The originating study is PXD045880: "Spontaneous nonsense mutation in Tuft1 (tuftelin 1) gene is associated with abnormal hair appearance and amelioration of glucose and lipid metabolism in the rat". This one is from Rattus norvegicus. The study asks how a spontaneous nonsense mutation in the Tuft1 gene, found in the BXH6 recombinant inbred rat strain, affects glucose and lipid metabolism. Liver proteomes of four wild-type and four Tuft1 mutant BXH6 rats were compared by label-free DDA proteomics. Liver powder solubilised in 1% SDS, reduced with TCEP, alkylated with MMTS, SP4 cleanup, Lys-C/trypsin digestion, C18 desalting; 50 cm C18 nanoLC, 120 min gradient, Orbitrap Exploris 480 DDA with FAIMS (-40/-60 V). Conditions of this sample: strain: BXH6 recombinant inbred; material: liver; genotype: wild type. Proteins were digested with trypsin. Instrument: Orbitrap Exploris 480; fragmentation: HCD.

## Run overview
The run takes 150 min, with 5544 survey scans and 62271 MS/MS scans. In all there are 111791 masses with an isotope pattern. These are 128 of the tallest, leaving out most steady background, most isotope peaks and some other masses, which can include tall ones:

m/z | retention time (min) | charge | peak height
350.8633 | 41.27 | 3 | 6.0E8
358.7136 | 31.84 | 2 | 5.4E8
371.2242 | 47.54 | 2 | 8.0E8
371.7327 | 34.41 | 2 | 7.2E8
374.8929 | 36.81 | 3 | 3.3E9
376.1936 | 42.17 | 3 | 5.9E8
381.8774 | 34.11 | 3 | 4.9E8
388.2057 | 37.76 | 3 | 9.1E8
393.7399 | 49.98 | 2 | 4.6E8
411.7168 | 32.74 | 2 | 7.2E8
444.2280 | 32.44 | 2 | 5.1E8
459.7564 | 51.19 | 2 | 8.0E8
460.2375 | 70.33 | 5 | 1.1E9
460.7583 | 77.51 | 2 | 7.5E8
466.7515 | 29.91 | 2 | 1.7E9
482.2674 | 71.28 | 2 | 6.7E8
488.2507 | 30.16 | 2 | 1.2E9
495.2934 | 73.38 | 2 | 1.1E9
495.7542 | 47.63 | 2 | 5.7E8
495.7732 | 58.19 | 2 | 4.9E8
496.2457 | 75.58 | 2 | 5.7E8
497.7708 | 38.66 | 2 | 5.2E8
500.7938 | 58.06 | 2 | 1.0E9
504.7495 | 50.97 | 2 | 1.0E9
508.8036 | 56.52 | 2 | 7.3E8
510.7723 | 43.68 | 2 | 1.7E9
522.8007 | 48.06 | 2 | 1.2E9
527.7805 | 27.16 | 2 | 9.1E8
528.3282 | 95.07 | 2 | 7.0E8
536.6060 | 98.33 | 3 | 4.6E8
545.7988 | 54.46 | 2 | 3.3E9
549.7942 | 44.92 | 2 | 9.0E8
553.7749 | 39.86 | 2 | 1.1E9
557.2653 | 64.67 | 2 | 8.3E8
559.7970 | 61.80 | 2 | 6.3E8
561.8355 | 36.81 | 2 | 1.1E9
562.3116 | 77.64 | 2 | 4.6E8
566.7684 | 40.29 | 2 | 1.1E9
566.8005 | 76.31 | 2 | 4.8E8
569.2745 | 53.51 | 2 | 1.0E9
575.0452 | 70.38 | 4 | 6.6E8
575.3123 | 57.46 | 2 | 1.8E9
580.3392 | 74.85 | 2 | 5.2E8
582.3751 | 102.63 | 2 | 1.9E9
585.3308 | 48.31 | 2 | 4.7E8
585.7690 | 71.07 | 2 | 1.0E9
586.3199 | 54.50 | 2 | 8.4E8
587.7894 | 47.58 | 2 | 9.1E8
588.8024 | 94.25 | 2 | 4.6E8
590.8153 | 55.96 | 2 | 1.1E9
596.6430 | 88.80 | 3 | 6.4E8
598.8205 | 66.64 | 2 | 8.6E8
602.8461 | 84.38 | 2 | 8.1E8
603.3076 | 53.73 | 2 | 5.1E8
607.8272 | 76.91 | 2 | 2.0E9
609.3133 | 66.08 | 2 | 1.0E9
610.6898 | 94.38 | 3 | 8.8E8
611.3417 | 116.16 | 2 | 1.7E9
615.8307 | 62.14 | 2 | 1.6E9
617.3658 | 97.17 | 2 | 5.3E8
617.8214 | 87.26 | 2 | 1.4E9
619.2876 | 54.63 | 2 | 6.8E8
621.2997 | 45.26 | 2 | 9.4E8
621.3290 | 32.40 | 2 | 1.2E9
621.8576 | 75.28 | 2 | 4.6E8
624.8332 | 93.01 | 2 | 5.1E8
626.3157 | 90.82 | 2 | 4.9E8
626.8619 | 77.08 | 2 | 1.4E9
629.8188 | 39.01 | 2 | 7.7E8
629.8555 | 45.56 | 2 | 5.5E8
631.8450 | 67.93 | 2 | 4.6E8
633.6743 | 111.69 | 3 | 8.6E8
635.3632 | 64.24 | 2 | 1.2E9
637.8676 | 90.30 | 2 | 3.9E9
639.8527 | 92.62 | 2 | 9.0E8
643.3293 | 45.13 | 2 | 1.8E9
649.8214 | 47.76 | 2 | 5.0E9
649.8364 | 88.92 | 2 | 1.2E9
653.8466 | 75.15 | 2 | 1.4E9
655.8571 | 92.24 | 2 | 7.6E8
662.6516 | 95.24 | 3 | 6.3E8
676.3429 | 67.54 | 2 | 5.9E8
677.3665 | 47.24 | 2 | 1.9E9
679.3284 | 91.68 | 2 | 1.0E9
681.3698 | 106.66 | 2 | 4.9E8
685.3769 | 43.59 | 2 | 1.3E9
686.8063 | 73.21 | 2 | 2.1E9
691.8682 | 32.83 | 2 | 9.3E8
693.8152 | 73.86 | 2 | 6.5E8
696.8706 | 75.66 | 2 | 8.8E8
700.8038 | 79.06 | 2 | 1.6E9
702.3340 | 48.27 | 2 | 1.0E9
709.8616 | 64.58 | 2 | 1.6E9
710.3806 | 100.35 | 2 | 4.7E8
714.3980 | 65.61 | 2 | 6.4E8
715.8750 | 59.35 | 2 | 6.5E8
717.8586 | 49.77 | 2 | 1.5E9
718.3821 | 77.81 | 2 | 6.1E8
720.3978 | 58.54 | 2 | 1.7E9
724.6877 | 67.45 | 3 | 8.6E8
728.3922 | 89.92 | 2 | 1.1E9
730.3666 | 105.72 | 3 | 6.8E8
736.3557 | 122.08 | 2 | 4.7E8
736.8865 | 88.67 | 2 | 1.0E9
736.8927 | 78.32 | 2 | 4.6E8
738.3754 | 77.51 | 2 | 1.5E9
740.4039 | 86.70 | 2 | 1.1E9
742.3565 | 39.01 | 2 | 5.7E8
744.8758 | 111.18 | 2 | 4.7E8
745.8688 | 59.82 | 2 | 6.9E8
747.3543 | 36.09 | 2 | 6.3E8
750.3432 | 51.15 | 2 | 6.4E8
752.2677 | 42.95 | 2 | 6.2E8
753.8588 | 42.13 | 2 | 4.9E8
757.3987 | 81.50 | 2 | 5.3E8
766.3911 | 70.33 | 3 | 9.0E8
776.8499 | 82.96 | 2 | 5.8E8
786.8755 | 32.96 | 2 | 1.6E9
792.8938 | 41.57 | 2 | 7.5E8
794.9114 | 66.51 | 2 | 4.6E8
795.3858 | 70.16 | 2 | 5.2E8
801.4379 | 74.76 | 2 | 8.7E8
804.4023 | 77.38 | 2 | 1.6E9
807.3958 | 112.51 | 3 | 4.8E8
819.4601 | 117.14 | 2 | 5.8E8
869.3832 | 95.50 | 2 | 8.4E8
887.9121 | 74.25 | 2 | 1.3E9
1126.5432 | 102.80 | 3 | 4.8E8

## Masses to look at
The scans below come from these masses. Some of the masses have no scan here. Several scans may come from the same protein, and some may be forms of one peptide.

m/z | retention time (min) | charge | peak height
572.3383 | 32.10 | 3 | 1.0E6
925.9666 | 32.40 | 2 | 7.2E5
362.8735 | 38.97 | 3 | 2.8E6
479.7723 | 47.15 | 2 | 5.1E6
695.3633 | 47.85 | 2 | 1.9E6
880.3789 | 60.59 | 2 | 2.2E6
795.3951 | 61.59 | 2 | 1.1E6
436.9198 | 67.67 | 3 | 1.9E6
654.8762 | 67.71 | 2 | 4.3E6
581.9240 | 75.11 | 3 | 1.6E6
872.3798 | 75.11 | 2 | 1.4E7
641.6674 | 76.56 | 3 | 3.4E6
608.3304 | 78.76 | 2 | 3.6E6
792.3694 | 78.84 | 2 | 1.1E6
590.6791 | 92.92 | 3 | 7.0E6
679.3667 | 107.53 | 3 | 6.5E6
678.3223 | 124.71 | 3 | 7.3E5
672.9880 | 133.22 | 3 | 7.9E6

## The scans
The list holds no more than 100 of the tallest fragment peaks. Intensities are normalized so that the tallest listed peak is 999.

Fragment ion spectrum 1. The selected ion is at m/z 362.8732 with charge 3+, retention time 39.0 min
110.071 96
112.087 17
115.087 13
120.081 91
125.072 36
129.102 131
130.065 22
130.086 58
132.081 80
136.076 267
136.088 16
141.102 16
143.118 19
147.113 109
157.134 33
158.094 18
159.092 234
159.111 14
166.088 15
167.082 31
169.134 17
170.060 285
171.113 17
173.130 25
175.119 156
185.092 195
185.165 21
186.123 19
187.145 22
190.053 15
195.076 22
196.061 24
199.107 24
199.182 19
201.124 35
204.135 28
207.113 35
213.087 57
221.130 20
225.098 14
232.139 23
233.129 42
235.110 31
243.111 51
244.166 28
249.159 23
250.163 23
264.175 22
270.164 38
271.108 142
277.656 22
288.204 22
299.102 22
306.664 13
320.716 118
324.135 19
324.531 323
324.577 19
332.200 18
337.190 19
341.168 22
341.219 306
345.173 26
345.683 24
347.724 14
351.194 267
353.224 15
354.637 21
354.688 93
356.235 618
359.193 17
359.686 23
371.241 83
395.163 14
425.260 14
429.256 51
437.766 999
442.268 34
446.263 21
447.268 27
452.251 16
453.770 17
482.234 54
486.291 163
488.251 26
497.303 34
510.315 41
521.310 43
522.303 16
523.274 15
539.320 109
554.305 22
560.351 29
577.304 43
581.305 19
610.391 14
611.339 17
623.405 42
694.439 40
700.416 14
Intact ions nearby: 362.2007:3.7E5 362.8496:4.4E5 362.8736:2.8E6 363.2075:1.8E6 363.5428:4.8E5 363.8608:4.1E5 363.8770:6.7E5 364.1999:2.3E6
Labelled peaks:
112.087	imm R-NH3
136.076	imm Y
158.094	y1-NH3
175.119	y1
185.092	a2
186.123	y3(2+)
195.076	b2-H2O
207.113	internal YA-CO
213.087	b2
235.110	internal YA
264.175	y4(2+)
320.716	y5(2+)
324.531	y8(3+)
347.724	y6-NH3(2+)
356.235	y6(2+)
371.241	y3
429.256	y7-NH3(2+)
437.766	y7(2+)
486.291	y8(2+)
510.315	y4-NH3
623.405	y5-NH3
694.439	y6-NH3
What it could be: {"DPYALRPVR": "secure, 99%"}
From: Phosphorylase b kinase gamma catalytic chain, liver/testis isoform (Phkg2, P31325)

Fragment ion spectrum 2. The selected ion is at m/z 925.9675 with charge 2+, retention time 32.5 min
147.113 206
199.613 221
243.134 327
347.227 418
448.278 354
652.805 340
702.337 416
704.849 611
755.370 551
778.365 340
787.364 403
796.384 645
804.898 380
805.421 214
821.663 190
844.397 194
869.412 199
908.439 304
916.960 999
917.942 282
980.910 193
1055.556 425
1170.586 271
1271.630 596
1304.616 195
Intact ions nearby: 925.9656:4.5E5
Labelled peaks:
147.113	y1
243.134	b2
347.227	y3
448.278	y4
652.805	b11(2+)
702.337	b12(2+)
704.849	y12(2+)
755.370	y13(2+)
778.365	b7-H2O
787.364	b14-H2O(2+)
796.384	b7
804.898	y14(2+)
844.397	b15-NH3(2+)
869.412	y15(2+)
916.960	precursor-H2O(2+)
1055.556	y9
1170.586	y10
1271.630	y11
What it could be: {"LEVTHTDHQNEVTSLK": "secure, 99%"}
From: CAP-Gly domain-containing linker protein 1 (Clip1, Q9JK25)

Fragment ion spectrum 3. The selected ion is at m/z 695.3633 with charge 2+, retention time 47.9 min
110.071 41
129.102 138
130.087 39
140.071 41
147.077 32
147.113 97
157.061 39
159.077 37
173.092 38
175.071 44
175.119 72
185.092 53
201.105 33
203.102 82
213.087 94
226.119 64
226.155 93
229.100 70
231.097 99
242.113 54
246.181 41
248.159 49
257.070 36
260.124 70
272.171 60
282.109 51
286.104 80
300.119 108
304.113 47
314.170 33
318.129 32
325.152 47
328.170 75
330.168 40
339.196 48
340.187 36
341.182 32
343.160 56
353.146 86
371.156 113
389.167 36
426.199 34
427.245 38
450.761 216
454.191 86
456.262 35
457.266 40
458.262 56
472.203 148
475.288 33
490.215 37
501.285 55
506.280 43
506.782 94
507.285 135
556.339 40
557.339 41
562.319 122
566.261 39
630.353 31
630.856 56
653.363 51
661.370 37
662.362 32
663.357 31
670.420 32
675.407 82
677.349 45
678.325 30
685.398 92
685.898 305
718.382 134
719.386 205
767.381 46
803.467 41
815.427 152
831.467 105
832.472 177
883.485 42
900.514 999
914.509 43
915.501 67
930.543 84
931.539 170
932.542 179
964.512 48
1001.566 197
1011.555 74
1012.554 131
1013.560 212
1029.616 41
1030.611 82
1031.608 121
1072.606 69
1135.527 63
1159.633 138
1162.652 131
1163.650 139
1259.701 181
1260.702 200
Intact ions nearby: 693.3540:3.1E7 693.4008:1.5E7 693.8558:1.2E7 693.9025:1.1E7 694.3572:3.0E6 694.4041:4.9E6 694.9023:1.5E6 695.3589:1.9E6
Labelled peaks:
129.102	y1-H2O
130.087	y1-NH3
147.113	y1
203.102	a2
213.087	b2-H2O
231.097	b2
242.113	internal TSA-H2O
248.159	y2
260.124	internal TSA
300.119	b3-H2O
318.129	b3
371.156	b4-H2O
389.167	b4
450.761	y8(2+)
458.262	y4-NH3
472.203	b5-H2O
475.288	y4
490.215	b5
501.285	y9(2+)
562.319	y5
653.363	internal PQISNL
675.407	y6
803.467	y7
883.485	y8-NH3
900.514	y8
1001.566	y9
1072.606	y10
1159.633	y11
What it could be: {"ETSATPQISNLTK": "secure, 99%"}
From: CAP-Gly domain-containing linker protein 1 (Clip1, Q9JK25)

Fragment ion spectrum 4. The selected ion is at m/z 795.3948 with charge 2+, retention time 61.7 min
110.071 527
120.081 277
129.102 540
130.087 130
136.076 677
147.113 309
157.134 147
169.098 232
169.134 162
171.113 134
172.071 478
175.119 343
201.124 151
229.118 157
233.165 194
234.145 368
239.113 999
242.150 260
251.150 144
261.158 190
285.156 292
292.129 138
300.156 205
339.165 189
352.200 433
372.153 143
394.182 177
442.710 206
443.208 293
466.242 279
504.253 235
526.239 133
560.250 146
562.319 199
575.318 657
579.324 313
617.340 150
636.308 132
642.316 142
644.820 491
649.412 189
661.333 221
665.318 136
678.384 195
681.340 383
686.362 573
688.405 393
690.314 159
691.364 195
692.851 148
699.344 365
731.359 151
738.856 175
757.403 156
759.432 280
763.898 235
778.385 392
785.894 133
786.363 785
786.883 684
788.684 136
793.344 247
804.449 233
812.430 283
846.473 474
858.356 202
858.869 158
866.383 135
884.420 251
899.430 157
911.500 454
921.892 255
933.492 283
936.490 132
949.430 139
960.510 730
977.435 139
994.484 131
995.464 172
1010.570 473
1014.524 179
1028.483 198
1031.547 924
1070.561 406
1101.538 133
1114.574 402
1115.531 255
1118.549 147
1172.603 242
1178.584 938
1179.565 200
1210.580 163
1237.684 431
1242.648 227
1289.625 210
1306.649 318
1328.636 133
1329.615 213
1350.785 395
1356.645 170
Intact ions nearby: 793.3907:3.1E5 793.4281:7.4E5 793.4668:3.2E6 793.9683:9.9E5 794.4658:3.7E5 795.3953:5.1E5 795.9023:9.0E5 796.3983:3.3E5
Labelled peaks:
110.071	imm H
129.102	y1-H2O
130.087	y1-NH3
136.076	imm Y
147.113	y1
201.124	a2
229.118	b2
234.145	y2
562.319	y5
681.340	y11(2+)
691.364	y6
738.856	y12(2+)
786.883	precursor-NH3(2+)
804.449	y7
899.430	b7
933.492	y8
1028.483	b8
1070.561	y9
1210.580	b10-H2O
1356.645	b11
What it could be: {"LDYQHEIESLQSK": "secure, 99%"}
From: CAP-Gly domain-containing linker protein 1 (Clip1, Q9JK25)

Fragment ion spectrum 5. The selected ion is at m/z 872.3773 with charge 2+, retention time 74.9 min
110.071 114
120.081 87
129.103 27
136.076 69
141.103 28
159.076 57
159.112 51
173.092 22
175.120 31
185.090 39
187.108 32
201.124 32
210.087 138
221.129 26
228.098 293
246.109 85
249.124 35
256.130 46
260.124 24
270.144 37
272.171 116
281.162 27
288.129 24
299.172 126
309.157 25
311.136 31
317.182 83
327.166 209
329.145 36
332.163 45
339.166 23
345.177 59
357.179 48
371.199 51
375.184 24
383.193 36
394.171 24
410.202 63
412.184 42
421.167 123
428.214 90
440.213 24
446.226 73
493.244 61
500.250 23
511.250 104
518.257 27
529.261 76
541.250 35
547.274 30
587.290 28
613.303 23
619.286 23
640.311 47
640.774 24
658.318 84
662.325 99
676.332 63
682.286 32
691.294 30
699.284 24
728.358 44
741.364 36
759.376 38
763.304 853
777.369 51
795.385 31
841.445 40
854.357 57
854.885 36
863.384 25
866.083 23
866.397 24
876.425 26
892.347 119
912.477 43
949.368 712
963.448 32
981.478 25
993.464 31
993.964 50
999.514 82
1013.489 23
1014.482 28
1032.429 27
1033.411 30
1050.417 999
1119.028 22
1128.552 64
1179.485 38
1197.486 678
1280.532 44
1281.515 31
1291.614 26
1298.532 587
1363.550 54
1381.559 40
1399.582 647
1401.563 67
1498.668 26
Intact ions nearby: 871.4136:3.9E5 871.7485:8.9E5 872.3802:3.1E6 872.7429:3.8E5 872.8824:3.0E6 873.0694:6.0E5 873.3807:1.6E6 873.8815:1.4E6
Labelled peaks:
120.081	imm F
159.076	b2
159.112	internal SV-CO
175.120	y1
187.108	internal SV
201.124	internal VT
221.129	internal TF-CO
228.098	b3-H2O
246.109	b3
249.124	internal TF
272.171	y2
317.182	a4
327.166	b4-H2O
345.177	b4
421.167	y3
428.214	b5-H2O
446.226	b5
529.261	b6-H2O
547.274	b6
676.332	b7-H2O
691.294	y12-H2O(2+)
763.304	y6
795.385	b8
892.347	y7
949.368	y8
963.448	b10-H2O
1050.417	y9
1179.485	y10-H2O
1197.486	y10
1280.532	y11-H2O
1281.515	y11-NH3
1298.532	y11
1381.559	y12-H2O
1399.582	y12
What it could be: {"ASSVTTFTGEPNMC(mmts)PR": "secure, 99%"}
From: Cysteine-rich protein 2 (Crip2, P36201)

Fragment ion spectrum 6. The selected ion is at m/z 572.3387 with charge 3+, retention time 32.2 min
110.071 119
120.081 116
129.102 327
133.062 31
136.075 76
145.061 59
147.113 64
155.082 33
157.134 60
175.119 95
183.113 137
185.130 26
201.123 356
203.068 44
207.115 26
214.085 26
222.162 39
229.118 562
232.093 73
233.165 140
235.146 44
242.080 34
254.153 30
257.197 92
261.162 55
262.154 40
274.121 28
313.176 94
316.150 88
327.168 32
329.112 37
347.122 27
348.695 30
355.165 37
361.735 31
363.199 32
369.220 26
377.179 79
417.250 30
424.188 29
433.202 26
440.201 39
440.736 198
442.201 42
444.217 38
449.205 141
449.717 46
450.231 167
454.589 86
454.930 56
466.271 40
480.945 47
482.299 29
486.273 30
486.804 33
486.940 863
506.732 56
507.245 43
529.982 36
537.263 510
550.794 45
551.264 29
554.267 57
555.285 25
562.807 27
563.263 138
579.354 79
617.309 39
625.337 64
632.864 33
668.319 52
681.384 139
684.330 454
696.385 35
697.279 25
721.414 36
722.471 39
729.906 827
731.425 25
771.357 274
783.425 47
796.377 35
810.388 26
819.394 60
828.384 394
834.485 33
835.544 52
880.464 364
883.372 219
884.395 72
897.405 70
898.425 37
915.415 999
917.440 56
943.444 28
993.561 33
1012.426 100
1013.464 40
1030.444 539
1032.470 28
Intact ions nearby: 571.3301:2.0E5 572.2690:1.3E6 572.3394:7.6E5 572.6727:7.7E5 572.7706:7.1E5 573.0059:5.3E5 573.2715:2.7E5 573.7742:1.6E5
Labelled peaks:
110.071	imm H
129.102	b2(2+)
175.119	y1
257.197	b2
313.176	y5(2+)
348.695	y6(2+)
361.735	b7(2+)
417.250	y3
440.736	y8(2+)
454.589	y13(3+)
466.271	internal PPGTL
482.299	internal PGTLL
486.940	y14(3+)
579.354	internal PPGTLL
625.337	y5
632.864	y12(2+)
681.384	y13(2+)
696.385	y6
729.906	y14(2+)
783.425	y7
835.544	b8
880.464	y8
993.561	y9
What it could be: {"KKPPGTLLPSAHAIER": "secure, 99%"}
From: Acyl-CoA dehydrogenase family, member 10 (Acad10, A0ABZ3NNP8)
Apparently also in the isolation window: LDSGSFSSTSR, 2+, precursor 572.27. Ions: b2 229.118, y2 262.154, b3 316.150, y3 363.199, y4 450.231, y5 537.263, y6 684.330, y8 828.384, y9 915.415, y10 1030.444

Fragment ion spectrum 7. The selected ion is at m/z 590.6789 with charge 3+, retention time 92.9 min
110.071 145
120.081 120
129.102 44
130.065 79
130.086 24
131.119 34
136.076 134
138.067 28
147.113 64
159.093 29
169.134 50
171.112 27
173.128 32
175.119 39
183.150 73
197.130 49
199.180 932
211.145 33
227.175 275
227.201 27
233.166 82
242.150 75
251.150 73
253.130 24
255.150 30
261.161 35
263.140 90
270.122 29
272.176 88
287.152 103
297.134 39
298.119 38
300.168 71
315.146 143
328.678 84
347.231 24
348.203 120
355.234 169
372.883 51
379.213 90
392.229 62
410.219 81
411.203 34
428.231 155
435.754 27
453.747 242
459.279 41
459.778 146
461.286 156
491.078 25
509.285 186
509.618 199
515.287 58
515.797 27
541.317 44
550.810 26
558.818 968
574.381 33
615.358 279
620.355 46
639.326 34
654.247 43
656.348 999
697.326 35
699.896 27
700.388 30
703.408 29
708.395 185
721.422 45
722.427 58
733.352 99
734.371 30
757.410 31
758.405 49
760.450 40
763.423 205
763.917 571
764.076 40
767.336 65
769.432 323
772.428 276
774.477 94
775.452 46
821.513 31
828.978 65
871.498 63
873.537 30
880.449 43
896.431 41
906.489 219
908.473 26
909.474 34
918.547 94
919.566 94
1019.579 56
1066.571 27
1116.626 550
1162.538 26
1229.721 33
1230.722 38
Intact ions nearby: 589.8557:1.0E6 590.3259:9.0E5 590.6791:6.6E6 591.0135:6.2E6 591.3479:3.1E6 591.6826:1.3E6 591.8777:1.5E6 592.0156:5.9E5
Labelled peaks:
110.071	imm H
159.093	imm W
175.119	y1
183.150	internal LP-CO
199.180	a2
211.145	internal LP
227.175	b2
242.150	internal IQ
251.150	internal LH
287.152	internal QW-CO
315.146	internal QW
328.678	y5(2+)
348.203	internal PLH
355.234	b3
428.231	internal IQW
453.747	y7(2+)
461.286	internal LPLH
515.287	y12(3+)
541.317	b4
558.818	y9(2+)
615.358	y10(2+)
639.326	y5-NH3
656.348	y5
708.395	y11(2+)
763.917	y12-NH3(2+)
769.432	y6
772.428	y12(2+)
828.978	y13(2+)
906.489	y7
1019.579	y8
1116.626	y9
1229.721	y10
1230.722	y10 isotope
What it could be: {"LIQWLPLHLPQQQR": "secure, 99%"}
From: Acyl-CoA dehydrogenase family, member 10 (Acad10, A0ABZ3NNP8)

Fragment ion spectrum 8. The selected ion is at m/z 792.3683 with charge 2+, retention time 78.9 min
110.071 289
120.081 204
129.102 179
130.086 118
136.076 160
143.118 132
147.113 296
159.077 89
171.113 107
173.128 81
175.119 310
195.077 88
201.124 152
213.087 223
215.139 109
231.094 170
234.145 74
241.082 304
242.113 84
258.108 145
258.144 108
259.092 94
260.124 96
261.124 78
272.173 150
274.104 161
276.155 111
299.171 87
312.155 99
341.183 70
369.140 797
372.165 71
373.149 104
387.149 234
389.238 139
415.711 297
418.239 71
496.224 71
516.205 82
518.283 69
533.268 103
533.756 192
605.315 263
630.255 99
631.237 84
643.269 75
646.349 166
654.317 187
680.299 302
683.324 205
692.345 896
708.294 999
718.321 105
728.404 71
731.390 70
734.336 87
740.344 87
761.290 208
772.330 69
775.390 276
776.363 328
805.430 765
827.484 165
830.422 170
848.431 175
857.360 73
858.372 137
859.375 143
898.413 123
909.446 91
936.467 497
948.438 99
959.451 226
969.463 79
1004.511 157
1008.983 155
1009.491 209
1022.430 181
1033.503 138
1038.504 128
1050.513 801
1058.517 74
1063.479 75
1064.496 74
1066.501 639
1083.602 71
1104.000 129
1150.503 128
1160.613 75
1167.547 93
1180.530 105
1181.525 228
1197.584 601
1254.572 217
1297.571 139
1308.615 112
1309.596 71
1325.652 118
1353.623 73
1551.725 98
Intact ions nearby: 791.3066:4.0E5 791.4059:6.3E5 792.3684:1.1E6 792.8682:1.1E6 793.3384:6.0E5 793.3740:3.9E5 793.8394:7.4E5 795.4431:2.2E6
Labelled peaks:
120.081	imm F
129.102	y1-H2O
130.086	y1-NH3
147.113	y1
231.094	a2
241.082	b2-H2O
258.144	y2-H2O
259.092	b2
276.155	y2
369.140	b3-H2O
387.149	b3
389.238	y3
516.205	b4-H2O
518.283	y4
605.315	y5
630.255	b5-H2O
631.237	b5-NH3
654.317	y11-H2O(2+)
692.345	y6
761.290	b6-H2O
805.430	y7
936.467	y8
1050.513	y9
1197.584	y10
1308.615	y11-NH3
1325.652	y11
What it could be: {"EEQFNMLSSELEK": "secure, 99%"}
From: CAP-Gly domain-containing linker protein 1 (Clip1, Q9JK25)
Apparently also in the isolation window: DGTMDPAGTC(mmts)TTLTR, 2+, precursor 793.34. Ions: y1 175.119, b3 274.104, y6 740.344, y8 898.413, y10 1066.501, y11 1181.525

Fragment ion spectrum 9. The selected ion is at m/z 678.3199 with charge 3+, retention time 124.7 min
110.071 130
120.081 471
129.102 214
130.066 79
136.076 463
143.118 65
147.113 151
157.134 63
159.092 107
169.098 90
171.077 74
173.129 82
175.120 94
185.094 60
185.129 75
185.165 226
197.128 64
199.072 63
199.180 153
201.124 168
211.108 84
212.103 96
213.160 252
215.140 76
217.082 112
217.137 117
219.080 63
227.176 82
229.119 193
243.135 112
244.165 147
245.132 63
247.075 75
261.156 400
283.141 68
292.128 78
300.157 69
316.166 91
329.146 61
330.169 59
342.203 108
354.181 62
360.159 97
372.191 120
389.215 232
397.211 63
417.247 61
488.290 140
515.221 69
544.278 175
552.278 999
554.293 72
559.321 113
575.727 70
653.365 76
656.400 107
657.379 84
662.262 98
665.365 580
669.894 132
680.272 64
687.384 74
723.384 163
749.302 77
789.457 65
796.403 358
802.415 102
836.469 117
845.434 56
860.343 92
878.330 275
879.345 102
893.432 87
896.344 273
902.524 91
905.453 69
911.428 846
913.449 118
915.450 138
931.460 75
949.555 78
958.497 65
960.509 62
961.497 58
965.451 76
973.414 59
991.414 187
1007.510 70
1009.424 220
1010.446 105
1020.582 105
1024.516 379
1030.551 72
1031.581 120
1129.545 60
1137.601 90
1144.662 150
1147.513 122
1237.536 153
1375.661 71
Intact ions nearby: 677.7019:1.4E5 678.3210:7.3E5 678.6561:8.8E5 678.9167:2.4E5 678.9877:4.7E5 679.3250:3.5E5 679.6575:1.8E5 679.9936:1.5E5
Labelled peaks:
129.102	y1-H2O
136.076	imm Y
147.113	y1
159.092	imm W
199.072	internal SE-H2O
199.180	internal IL-CO
201.124	internal LD-CO
215.140	internal EI-CO
217.082	internal SE
217.137	internal MI-CO
219.080	internal DM-CO
227.176	internal IL
229.119	internal LD
243.135	internal EI
245.132	internal MI
247.075	internal DM
261.156	y3
292.128	internal YQ
329.146	b4-H2O
330.169	internal SEI
342.203	internal ILD
360.159	internal LDM
372.191	y4-NH3
389.215	y4
515.221	b5-H2O
552.278	y5
662.262	b6-H2O
665.365	y6
680.272	b6
749.302	b7-H2O
796.403	y7
878.330	b8-H2O
896.344	b8
911.428	y8
991.414	b9-H2O
1009.424	b9
1024.516	y9
1137.601	y10
1237.536	b11
What it could be: {"SGTTWM(ox)SEILDMIYQGGK": "secure, 99%"}
From: Sulfotransferase 1A1 (Sult1a1, P17988)

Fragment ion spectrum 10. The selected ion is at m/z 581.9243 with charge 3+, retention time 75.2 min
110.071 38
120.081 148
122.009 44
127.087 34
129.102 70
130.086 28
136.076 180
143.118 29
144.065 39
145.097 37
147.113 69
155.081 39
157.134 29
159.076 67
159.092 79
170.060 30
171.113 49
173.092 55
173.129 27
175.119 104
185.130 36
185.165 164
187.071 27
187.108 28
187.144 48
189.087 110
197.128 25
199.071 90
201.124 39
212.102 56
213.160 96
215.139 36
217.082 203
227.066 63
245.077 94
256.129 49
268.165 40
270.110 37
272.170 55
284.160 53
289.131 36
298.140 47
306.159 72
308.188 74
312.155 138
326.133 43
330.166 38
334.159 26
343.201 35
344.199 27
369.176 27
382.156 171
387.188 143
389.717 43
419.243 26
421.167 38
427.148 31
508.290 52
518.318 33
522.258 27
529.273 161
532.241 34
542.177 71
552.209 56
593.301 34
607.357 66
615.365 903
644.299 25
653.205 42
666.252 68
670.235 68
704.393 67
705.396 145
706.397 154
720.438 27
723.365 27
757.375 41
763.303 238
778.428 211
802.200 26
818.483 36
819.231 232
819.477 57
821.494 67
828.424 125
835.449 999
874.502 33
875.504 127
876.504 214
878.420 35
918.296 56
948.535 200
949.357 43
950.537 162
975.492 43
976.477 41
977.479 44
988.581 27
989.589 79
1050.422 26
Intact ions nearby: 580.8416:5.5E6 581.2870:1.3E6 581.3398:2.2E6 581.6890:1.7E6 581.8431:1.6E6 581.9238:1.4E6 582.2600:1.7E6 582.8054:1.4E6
The same neutral mass as scan 5, at another charge and at about the same time. Recurring here: that scan's b2, y1, y2, y3, y6 and y9.
Labelled peaks:
120.081	imm F
159.076	b2
175.119	y1
272.170	y2
382.156	y6(2+)
421.167	y3
552.209	y4
666.252	y5
763.303	y6
1050.422	y9
What it could be: {"ASSVTTFTGEPNMC(mmts)PR": "probable, 90%"}
From: Cysteine-rich protein 2 (Crip2, P36201)

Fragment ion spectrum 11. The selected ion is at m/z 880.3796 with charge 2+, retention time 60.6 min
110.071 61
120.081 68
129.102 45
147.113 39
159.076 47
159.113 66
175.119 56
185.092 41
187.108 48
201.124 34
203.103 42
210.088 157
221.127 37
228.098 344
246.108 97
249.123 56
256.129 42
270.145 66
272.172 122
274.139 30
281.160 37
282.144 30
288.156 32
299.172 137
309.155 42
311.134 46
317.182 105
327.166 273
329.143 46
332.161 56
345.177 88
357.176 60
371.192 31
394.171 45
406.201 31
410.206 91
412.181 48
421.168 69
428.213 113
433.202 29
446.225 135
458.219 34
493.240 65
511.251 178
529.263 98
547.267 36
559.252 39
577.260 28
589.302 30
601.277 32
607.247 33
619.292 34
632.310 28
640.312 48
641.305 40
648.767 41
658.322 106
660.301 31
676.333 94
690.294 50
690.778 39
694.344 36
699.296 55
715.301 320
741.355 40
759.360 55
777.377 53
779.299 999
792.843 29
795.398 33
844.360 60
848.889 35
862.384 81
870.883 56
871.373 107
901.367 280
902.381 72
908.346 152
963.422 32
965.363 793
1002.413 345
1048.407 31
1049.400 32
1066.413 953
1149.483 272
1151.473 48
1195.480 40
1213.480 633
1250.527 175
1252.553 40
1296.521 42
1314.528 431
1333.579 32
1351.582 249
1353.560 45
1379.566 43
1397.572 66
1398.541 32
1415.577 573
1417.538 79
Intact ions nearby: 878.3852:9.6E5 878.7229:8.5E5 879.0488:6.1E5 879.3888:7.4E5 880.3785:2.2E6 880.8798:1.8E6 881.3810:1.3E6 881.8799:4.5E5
Relative to scan 10, the neutral mass is about 15.99 Da heavier. Recurring here: scan 10's b2, y1, y2 and y3. Moved by the same mass: that scan's y6 to 779.299, y9 to 1066.413.
Labelled peaks:
120.081	imm F
159.076	b2
159.113	internal SV-CO
175.119	y1
185.092	internal TT-H2O
187.108	internal SV
201.124	internal VT
203.103	internal TT
221.127	internal TF-CO
228.098	b3-H2O
246.108	b3
249.123	internal TF
256.129	internal SSV-H2O
270.145	internal SVT-H2O
272.172	y2
274.139	internal SSV
288.156	internal SVT
317.182	a4
327.166	b4-H2O
345.177	b4
421.168	y3
428.213	b5-H2O
446.225	b5
529.263	b6-H2O
547.267	b6
607.247	y10(2+)
648.767	y11-H2O(2+)
676.333	b7-H2O
694.344	b7
715.301	y6-CH4SO
777.377	b8-H2O
779.299	y6
871.373	precursor-H2O(2+)
901.367	y8-CH4SO
908.346	y7
965.363	y8
1002.413	y9-CH4SO
1048.407	y9-H2O
1066.413	y9
1149.483	y10-CH4SO
1195.480	y10-H2O
1213.480	y10
1250.527	y11-CH4SO
1296.521	y11-H2O
1314.528	y11
1351.582	y12-CH4SO
1397.572	y12-H2O
1398.541	y12-NH3
1415.577	y12
What it could be: {"ASSVTTFTGEPNM(ox)C(mmts)PR": "secure, 99%"}
From: Cysteine-rich protein 2 (Crip2, P36201)

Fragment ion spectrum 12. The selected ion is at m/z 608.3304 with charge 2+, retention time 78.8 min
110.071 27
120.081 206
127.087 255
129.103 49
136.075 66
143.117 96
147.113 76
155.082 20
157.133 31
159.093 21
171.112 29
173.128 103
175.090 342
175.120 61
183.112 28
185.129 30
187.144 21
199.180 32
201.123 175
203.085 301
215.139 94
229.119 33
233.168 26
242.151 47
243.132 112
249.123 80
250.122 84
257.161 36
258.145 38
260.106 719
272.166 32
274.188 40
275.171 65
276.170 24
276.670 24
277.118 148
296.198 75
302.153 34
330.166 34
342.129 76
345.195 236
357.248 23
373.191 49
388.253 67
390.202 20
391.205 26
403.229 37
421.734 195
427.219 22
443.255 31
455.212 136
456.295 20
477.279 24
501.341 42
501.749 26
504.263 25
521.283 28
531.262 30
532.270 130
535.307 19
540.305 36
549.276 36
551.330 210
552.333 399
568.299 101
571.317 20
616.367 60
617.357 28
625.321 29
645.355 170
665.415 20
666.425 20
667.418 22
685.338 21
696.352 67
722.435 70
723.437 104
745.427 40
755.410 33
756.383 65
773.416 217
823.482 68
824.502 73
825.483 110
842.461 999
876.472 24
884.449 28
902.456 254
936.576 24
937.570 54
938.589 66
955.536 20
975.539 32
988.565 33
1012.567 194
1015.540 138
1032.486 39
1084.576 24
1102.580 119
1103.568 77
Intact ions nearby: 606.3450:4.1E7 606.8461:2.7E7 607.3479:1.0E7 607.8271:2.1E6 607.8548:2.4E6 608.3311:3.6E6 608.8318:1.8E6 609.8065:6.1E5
Labelled peaks:
173.128	a2
175.120	y1
183.112	b2-H2O
201.123	b2
257.161	y2-NH3
274.188	y2
296.198	b3-H2O
403.229	y3
443.255	b4
532.270	y4
571.317	b5
645.355	y5
755.410	y6-H2O
756.383	y6-NH3
773.416	y6
884.449	y7-H2O
902.456	y7
1015.540	y8
1084.576	y9-H2O
1102.580	y9
What it could be: {"LSLEQLEEVR": "secure, 99%"}
From: Phosphorylase b kinase gamma catalytic chain, liver/testis isoform (Phkg2, P31325)

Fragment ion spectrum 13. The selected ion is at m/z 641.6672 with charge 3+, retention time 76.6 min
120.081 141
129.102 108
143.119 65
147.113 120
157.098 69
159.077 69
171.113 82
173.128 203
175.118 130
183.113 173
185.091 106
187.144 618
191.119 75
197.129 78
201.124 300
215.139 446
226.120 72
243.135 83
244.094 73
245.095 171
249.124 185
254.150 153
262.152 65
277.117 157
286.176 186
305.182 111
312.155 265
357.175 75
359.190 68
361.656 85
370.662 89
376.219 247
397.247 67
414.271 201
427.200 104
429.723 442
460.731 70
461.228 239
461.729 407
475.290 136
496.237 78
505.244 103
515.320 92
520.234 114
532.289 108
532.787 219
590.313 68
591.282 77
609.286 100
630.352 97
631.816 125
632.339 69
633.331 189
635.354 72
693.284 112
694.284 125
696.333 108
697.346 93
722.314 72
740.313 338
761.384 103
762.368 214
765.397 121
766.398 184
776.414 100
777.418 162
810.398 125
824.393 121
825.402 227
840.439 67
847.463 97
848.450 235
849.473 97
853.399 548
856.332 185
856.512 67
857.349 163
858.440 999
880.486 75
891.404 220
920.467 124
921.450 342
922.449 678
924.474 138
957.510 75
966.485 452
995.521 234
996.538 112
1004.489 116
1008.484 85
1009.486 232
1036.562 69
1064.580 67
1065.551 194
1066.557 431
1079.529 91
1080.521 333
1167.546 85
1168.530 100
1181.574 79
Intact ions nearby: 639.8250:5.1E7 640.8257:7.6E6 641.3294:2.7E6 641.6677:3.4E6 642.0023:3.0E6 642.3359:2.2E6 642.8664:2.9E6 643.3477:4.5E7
Labelled peaks:
129.102	y1-H2O
147.113	y1
361.656	b6-H2O(2+)
370.662	b6(2+)
397.247	y4-NH3
414.271	y4
427.200	b7(2+)
429.723	y8(2+)
515.320	y5
630.352	y6
696.333	b12-NH3(2+)
740.313	b6
761.384	y7
825.402	a7
840.439	y8-H2O
853.399	b7
858.440	y8
957.510	y9
966.485	b8
1065.551	b9
What it could be: {"HQQQSMLLVPMDTPGIK": "secure, 99%"}
From: Acyl-CoA dehydrogenase family, member 10 (Acad10, A0ABZ3NNP8)
Apparently also in the isolation window: TLAFASVDLTNK, 2+, precursor 640.35. Ions: b2 215.139, b3 286.176, y4 475.290, y5 590.313, y7 776.414

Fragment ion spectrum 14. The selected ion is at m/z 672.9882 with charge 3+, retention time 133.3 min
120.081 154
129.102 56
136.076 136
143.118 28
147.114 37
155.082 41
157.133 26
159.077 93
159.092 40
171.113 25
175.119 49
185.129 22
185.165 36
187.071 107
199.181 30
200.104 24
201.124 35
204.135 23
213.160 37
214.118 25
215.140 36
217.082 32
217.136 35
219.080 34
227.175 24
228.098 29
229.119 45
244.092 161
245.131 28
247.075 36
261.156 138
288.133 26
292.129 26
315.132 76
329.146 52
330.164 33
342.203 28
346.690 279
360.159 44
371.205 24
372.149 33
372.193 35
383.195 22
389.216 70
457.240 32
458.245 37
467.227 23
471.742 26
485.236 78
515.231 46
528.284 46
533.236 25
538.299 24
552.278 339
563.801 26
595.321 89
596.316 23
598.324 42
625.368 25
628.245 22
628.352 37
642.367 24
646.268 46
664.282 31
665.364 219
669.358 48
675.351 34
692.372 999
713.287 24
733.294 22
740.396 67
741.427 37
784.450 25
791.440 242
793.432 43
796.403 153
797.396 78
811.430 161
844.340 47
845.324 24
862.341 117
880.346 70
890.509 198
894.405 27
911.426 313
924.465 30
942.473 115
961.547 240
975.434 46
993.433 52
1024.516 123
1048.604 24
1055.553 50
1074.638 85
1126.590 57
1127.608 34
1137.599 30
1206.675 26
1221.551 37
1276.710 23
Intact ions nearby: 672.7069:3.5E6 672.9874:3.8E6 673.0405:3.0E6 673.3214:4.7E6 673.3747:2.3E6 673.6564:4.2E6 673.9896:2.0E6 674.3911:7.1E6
Against scan 9, this peptide measures about 16.00 Da lighter. Recurring here: that scan's y3, y4, y5, y6, y7, y8, y9 and y10. Moved by the same mass: that scan's b6 to 664.282, b8 to 880.346, b9 to 993.433, b11 to 1221.551.
Labelled peaks:
129.102	y1-H2O
136.076	imm Y
147.114	y1
159.092	imm W
204.135	y2
228.098	b3-H2O
261.156	y3
329.146	b4-H2O
330.164	internal SEI
342.203	internal ILD
360.159	internal LDM
371.205	y4-H2O
372.193	y4-NH3
389.216	y4
515.231	b5-H2O
533.236	b5
552.278	y5
646.268	b6-H2O
664.282	b6
665.364	y6
733.294	b7-H2O
796.403	y7
862.341	b8-H2O
880.346	b8
894.405	y8-NH3
911.426	y8
975.434	b9-H2O
993.433	b9
1024.516	y9
1137.599	y10
1221.551	b11
What it could be: {"SGTTWMSEILDMIYQGGK": "secure, 99%"}
From: Sulfotransferase 1A1 (Sult1a1, P17988)

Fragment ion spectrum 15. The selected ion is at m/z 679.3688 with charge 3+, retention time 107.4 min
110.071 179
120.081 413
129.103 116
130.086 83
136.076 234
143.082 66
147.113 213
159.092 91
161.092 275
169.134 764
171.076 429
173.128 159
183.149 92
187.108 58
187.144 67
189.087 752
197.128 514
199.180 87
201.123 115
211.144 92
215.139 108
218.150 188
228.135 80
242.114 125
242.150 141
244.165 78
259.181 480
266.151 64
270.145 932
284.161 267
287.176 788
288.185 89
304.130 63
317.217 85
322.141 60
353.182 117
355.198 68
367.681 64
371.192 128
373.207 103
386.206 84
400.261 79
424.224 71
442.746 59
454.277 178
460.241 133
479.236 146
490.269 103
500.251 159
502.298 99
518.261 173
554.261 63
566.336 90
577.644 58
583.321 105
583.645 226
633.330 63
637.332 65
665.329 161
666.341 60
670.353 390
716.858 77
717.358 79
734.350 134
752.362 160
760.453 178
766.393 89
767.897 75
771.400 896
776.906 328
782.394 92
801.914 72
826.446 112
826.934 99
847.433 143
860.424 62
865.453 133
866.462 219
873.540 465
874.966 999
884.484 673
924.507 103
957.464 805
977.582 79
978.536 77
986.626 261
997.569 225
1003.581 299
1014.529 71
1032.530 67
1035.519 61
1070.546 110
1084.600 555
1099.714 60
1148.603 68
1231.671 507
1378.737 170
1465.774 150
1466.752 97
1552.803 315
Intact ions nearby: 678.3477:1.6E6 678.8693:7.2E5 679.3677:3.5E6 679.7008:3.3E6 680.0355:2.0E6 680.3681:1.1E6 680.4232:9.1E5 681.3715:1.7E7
Labelled peaks:
110.071	imm H
120.081	imm F
129.103	y1-H2O
130.086	y1-NH3
147.113	y1
161.092	a2
169.134	internal VP-CO
171.076	b2-H2O
187.108	internal SV
187.144	internal LT-CO
189.087	b2
197.128	internal VP
201.123	y2-NH3
215.139	internal LT
218.150	y2
266.151	internal SVP-H2O
270.145	b3-H2O
284.161	internal SVP
304.130	internal SSF-H2O
317.217	y3
322.141	internal SSF
371.192	internal PVSS
386.206	y7(2+)
442.746	y8(2+)
454.277	y4
518.261	internal PVSSF
583.321	y5
583.645	y16(3+)
665.329	internal PVSSFF
670.353	y6
767.897	y14-H2O(2+)
771.400	y7
776.906	y14(2+)
826.446	y15(2+)
874.966	y16(2+)
884.484	y8
924.507	y17(2+)
997.569	y9
1084.600	y10
1231.671	y11
1378.737	y12
1465.774	y13
1552.803	y14
What it could be: {"TSVPVSSFFSLLTSEHVAK": "probable, 90%"}
From: Acyl-CoA dehydrogenase family, member 10 (Acad10, A0ABZ3NNP8)

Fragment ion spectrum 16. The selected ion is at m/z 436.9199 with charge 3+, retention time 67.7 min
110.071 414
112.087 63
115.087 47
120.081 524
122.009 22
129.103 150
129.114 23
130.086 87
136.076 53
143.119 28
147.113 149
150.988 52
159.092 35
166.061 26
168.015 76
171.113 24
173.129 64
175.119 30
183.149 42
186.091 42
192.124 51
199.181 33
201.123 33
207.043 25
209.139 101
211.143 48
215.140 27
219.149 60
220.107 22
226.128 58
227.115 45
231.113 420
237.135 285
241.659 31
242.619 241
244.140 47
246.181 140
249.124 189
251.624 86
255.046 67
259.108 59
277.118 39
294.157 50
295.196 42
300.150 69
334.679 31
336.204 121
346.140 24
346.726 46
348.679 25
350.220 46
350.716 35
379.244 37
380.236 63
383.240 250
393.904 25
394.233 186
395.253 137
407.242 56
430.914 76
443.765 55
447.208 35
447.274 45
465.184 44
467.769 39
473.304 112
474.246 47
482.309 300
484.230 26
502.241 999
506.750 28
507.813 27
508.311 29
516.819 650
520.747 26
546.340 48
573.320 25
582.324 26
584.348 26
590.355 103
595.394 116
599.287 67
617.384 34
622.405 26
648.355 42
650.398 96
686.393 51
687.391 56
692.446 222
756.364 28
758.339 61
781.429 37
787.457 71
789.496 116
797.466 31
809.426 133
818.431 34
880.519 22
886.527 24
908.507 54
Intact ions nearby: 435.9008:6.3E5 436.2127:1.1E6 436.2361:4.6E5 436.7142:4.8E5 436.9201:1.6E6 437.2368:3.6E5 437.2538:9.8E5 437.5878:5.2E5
Labelled peaks:
110.071	imm H
112.087	imm R-NH3
120.081	imm F
129.103	y1-H2O
129.114	imm R
130.086	y1-NH3
147.113	y1
183.149	internal PL-CO
192.124	y3(2+)
209.139	internal VH-CO
211.143	internal PL
226.128	internal SR-H2O
237.135	internal VH
241.659	y4(2+)
244.140	internal SR
246.181	y2
249.124	a2
251.624	b4-H2O(2+)
259.108	b2-H2O
277.118	b2
300.150	b5-H2O(2+)
336.204	internal VHV
346.140	b3-H2O
346.726	y6(2+)
348.679	b6-H2O(2+)
350.220	internal LVH
383.240	y3
393.904	y10(3+)
395.253	y7(2+)
430.914	precursor-H2O(3+)
447.274	internal PLVH
473.304	y8(2+)
482.309	y4
502.241	b4-H2O
507.813	y9-H2O(2+)
508.311	y9-NH3(2+)
516.819	y9(2+)
546.340	internal PLVHV
590.355	y10(2+)
595.394	y5
692.446	y6
789.496	y7
809.426	b7-H2O
908.507	b8-H2O
What it could be: {"EFSRPPLVHVK": "secure, 99%"}
From: Sulfotransferase 1A1 (Sult1a1, P17988)

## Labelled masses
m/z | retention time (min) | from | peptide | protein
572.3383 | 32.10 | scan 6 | KKPPGTLLPSAHAIER | Acad10
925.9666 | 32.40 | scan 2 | LEVTHTDHQNEVTSLK | Clip1
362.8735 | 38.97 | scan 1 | DPYALRPVR | Phkg2
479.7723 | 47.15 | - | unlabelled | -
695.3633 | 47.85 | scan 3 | ETSATPQISNLTK | Clip1
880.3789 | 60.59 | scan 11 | ASSVTTFTGEPNM(ox)C(mmts)PR | Crip2
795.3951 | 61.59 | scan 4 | LDYQHEIESLQSK | Clip1
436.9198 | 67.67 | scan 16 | EFSRPPLVHVK | Sult1a1
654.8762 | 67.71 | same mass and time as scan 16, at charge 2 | EFSRPPLVHVK | Sult1a1
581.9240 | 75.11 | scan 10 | ASSVTTFTGEPNMC(mmts)PR | Crip2
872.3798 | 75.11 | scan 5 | ASSVTTFTGEPNMC(mmts)PR | Crip2
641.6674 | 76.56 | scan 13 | HQQQSMLLVPMDTPGIK | Acad10
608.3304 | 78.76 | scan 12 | LSLEQLEEVR | Phkg2
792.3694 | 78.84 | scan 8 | EEQFNMLSSELEK | Clip1
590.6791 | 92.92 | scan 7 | LIQWLPLHLPQQQR | Acad10
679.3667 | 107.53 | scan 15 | TSVPVSSFFSLLTSEHVAK | Acad10
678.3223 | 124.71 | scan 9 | SGTTWM(ox)SEILDMIYQGGK | Sult1a1
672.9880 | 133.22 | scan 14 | SGTTWMSEILDMIYQGGK | Sult1a1

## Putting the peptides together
- Scans 1 and 12: 2 peptides of Phosphorylase b kinase gamma catalytic chain, liver/testis isoform (Phkg2, P31325). These scans cover residues 62-71 and 339-347 of its 406 residues.
- Scans 2, 3, 4 and 8: 4 peptides of CAP-Gly domain-containing linker protein 1 (Clip1, Q9JK25). These scans cover residues 177-189, 547-562, 656-668 and 758-770 of its 1320 residues.
- Scans 6, 7, 13 and 15: 4 peptides of Acyl-CoA dehydrogenase family, member 10 (Acad10, A0ABZ3NNP8). These scans cover residues 115-133, 313-328, 443-456 and 851-867 of its 1100 residues.
- Scans 9, 14 and 16: 2 peptides of Sulfotransferase 1A1 (Sult1a1, P17988). These scans cover residues 2-12 and 45-62 of its 291 residues.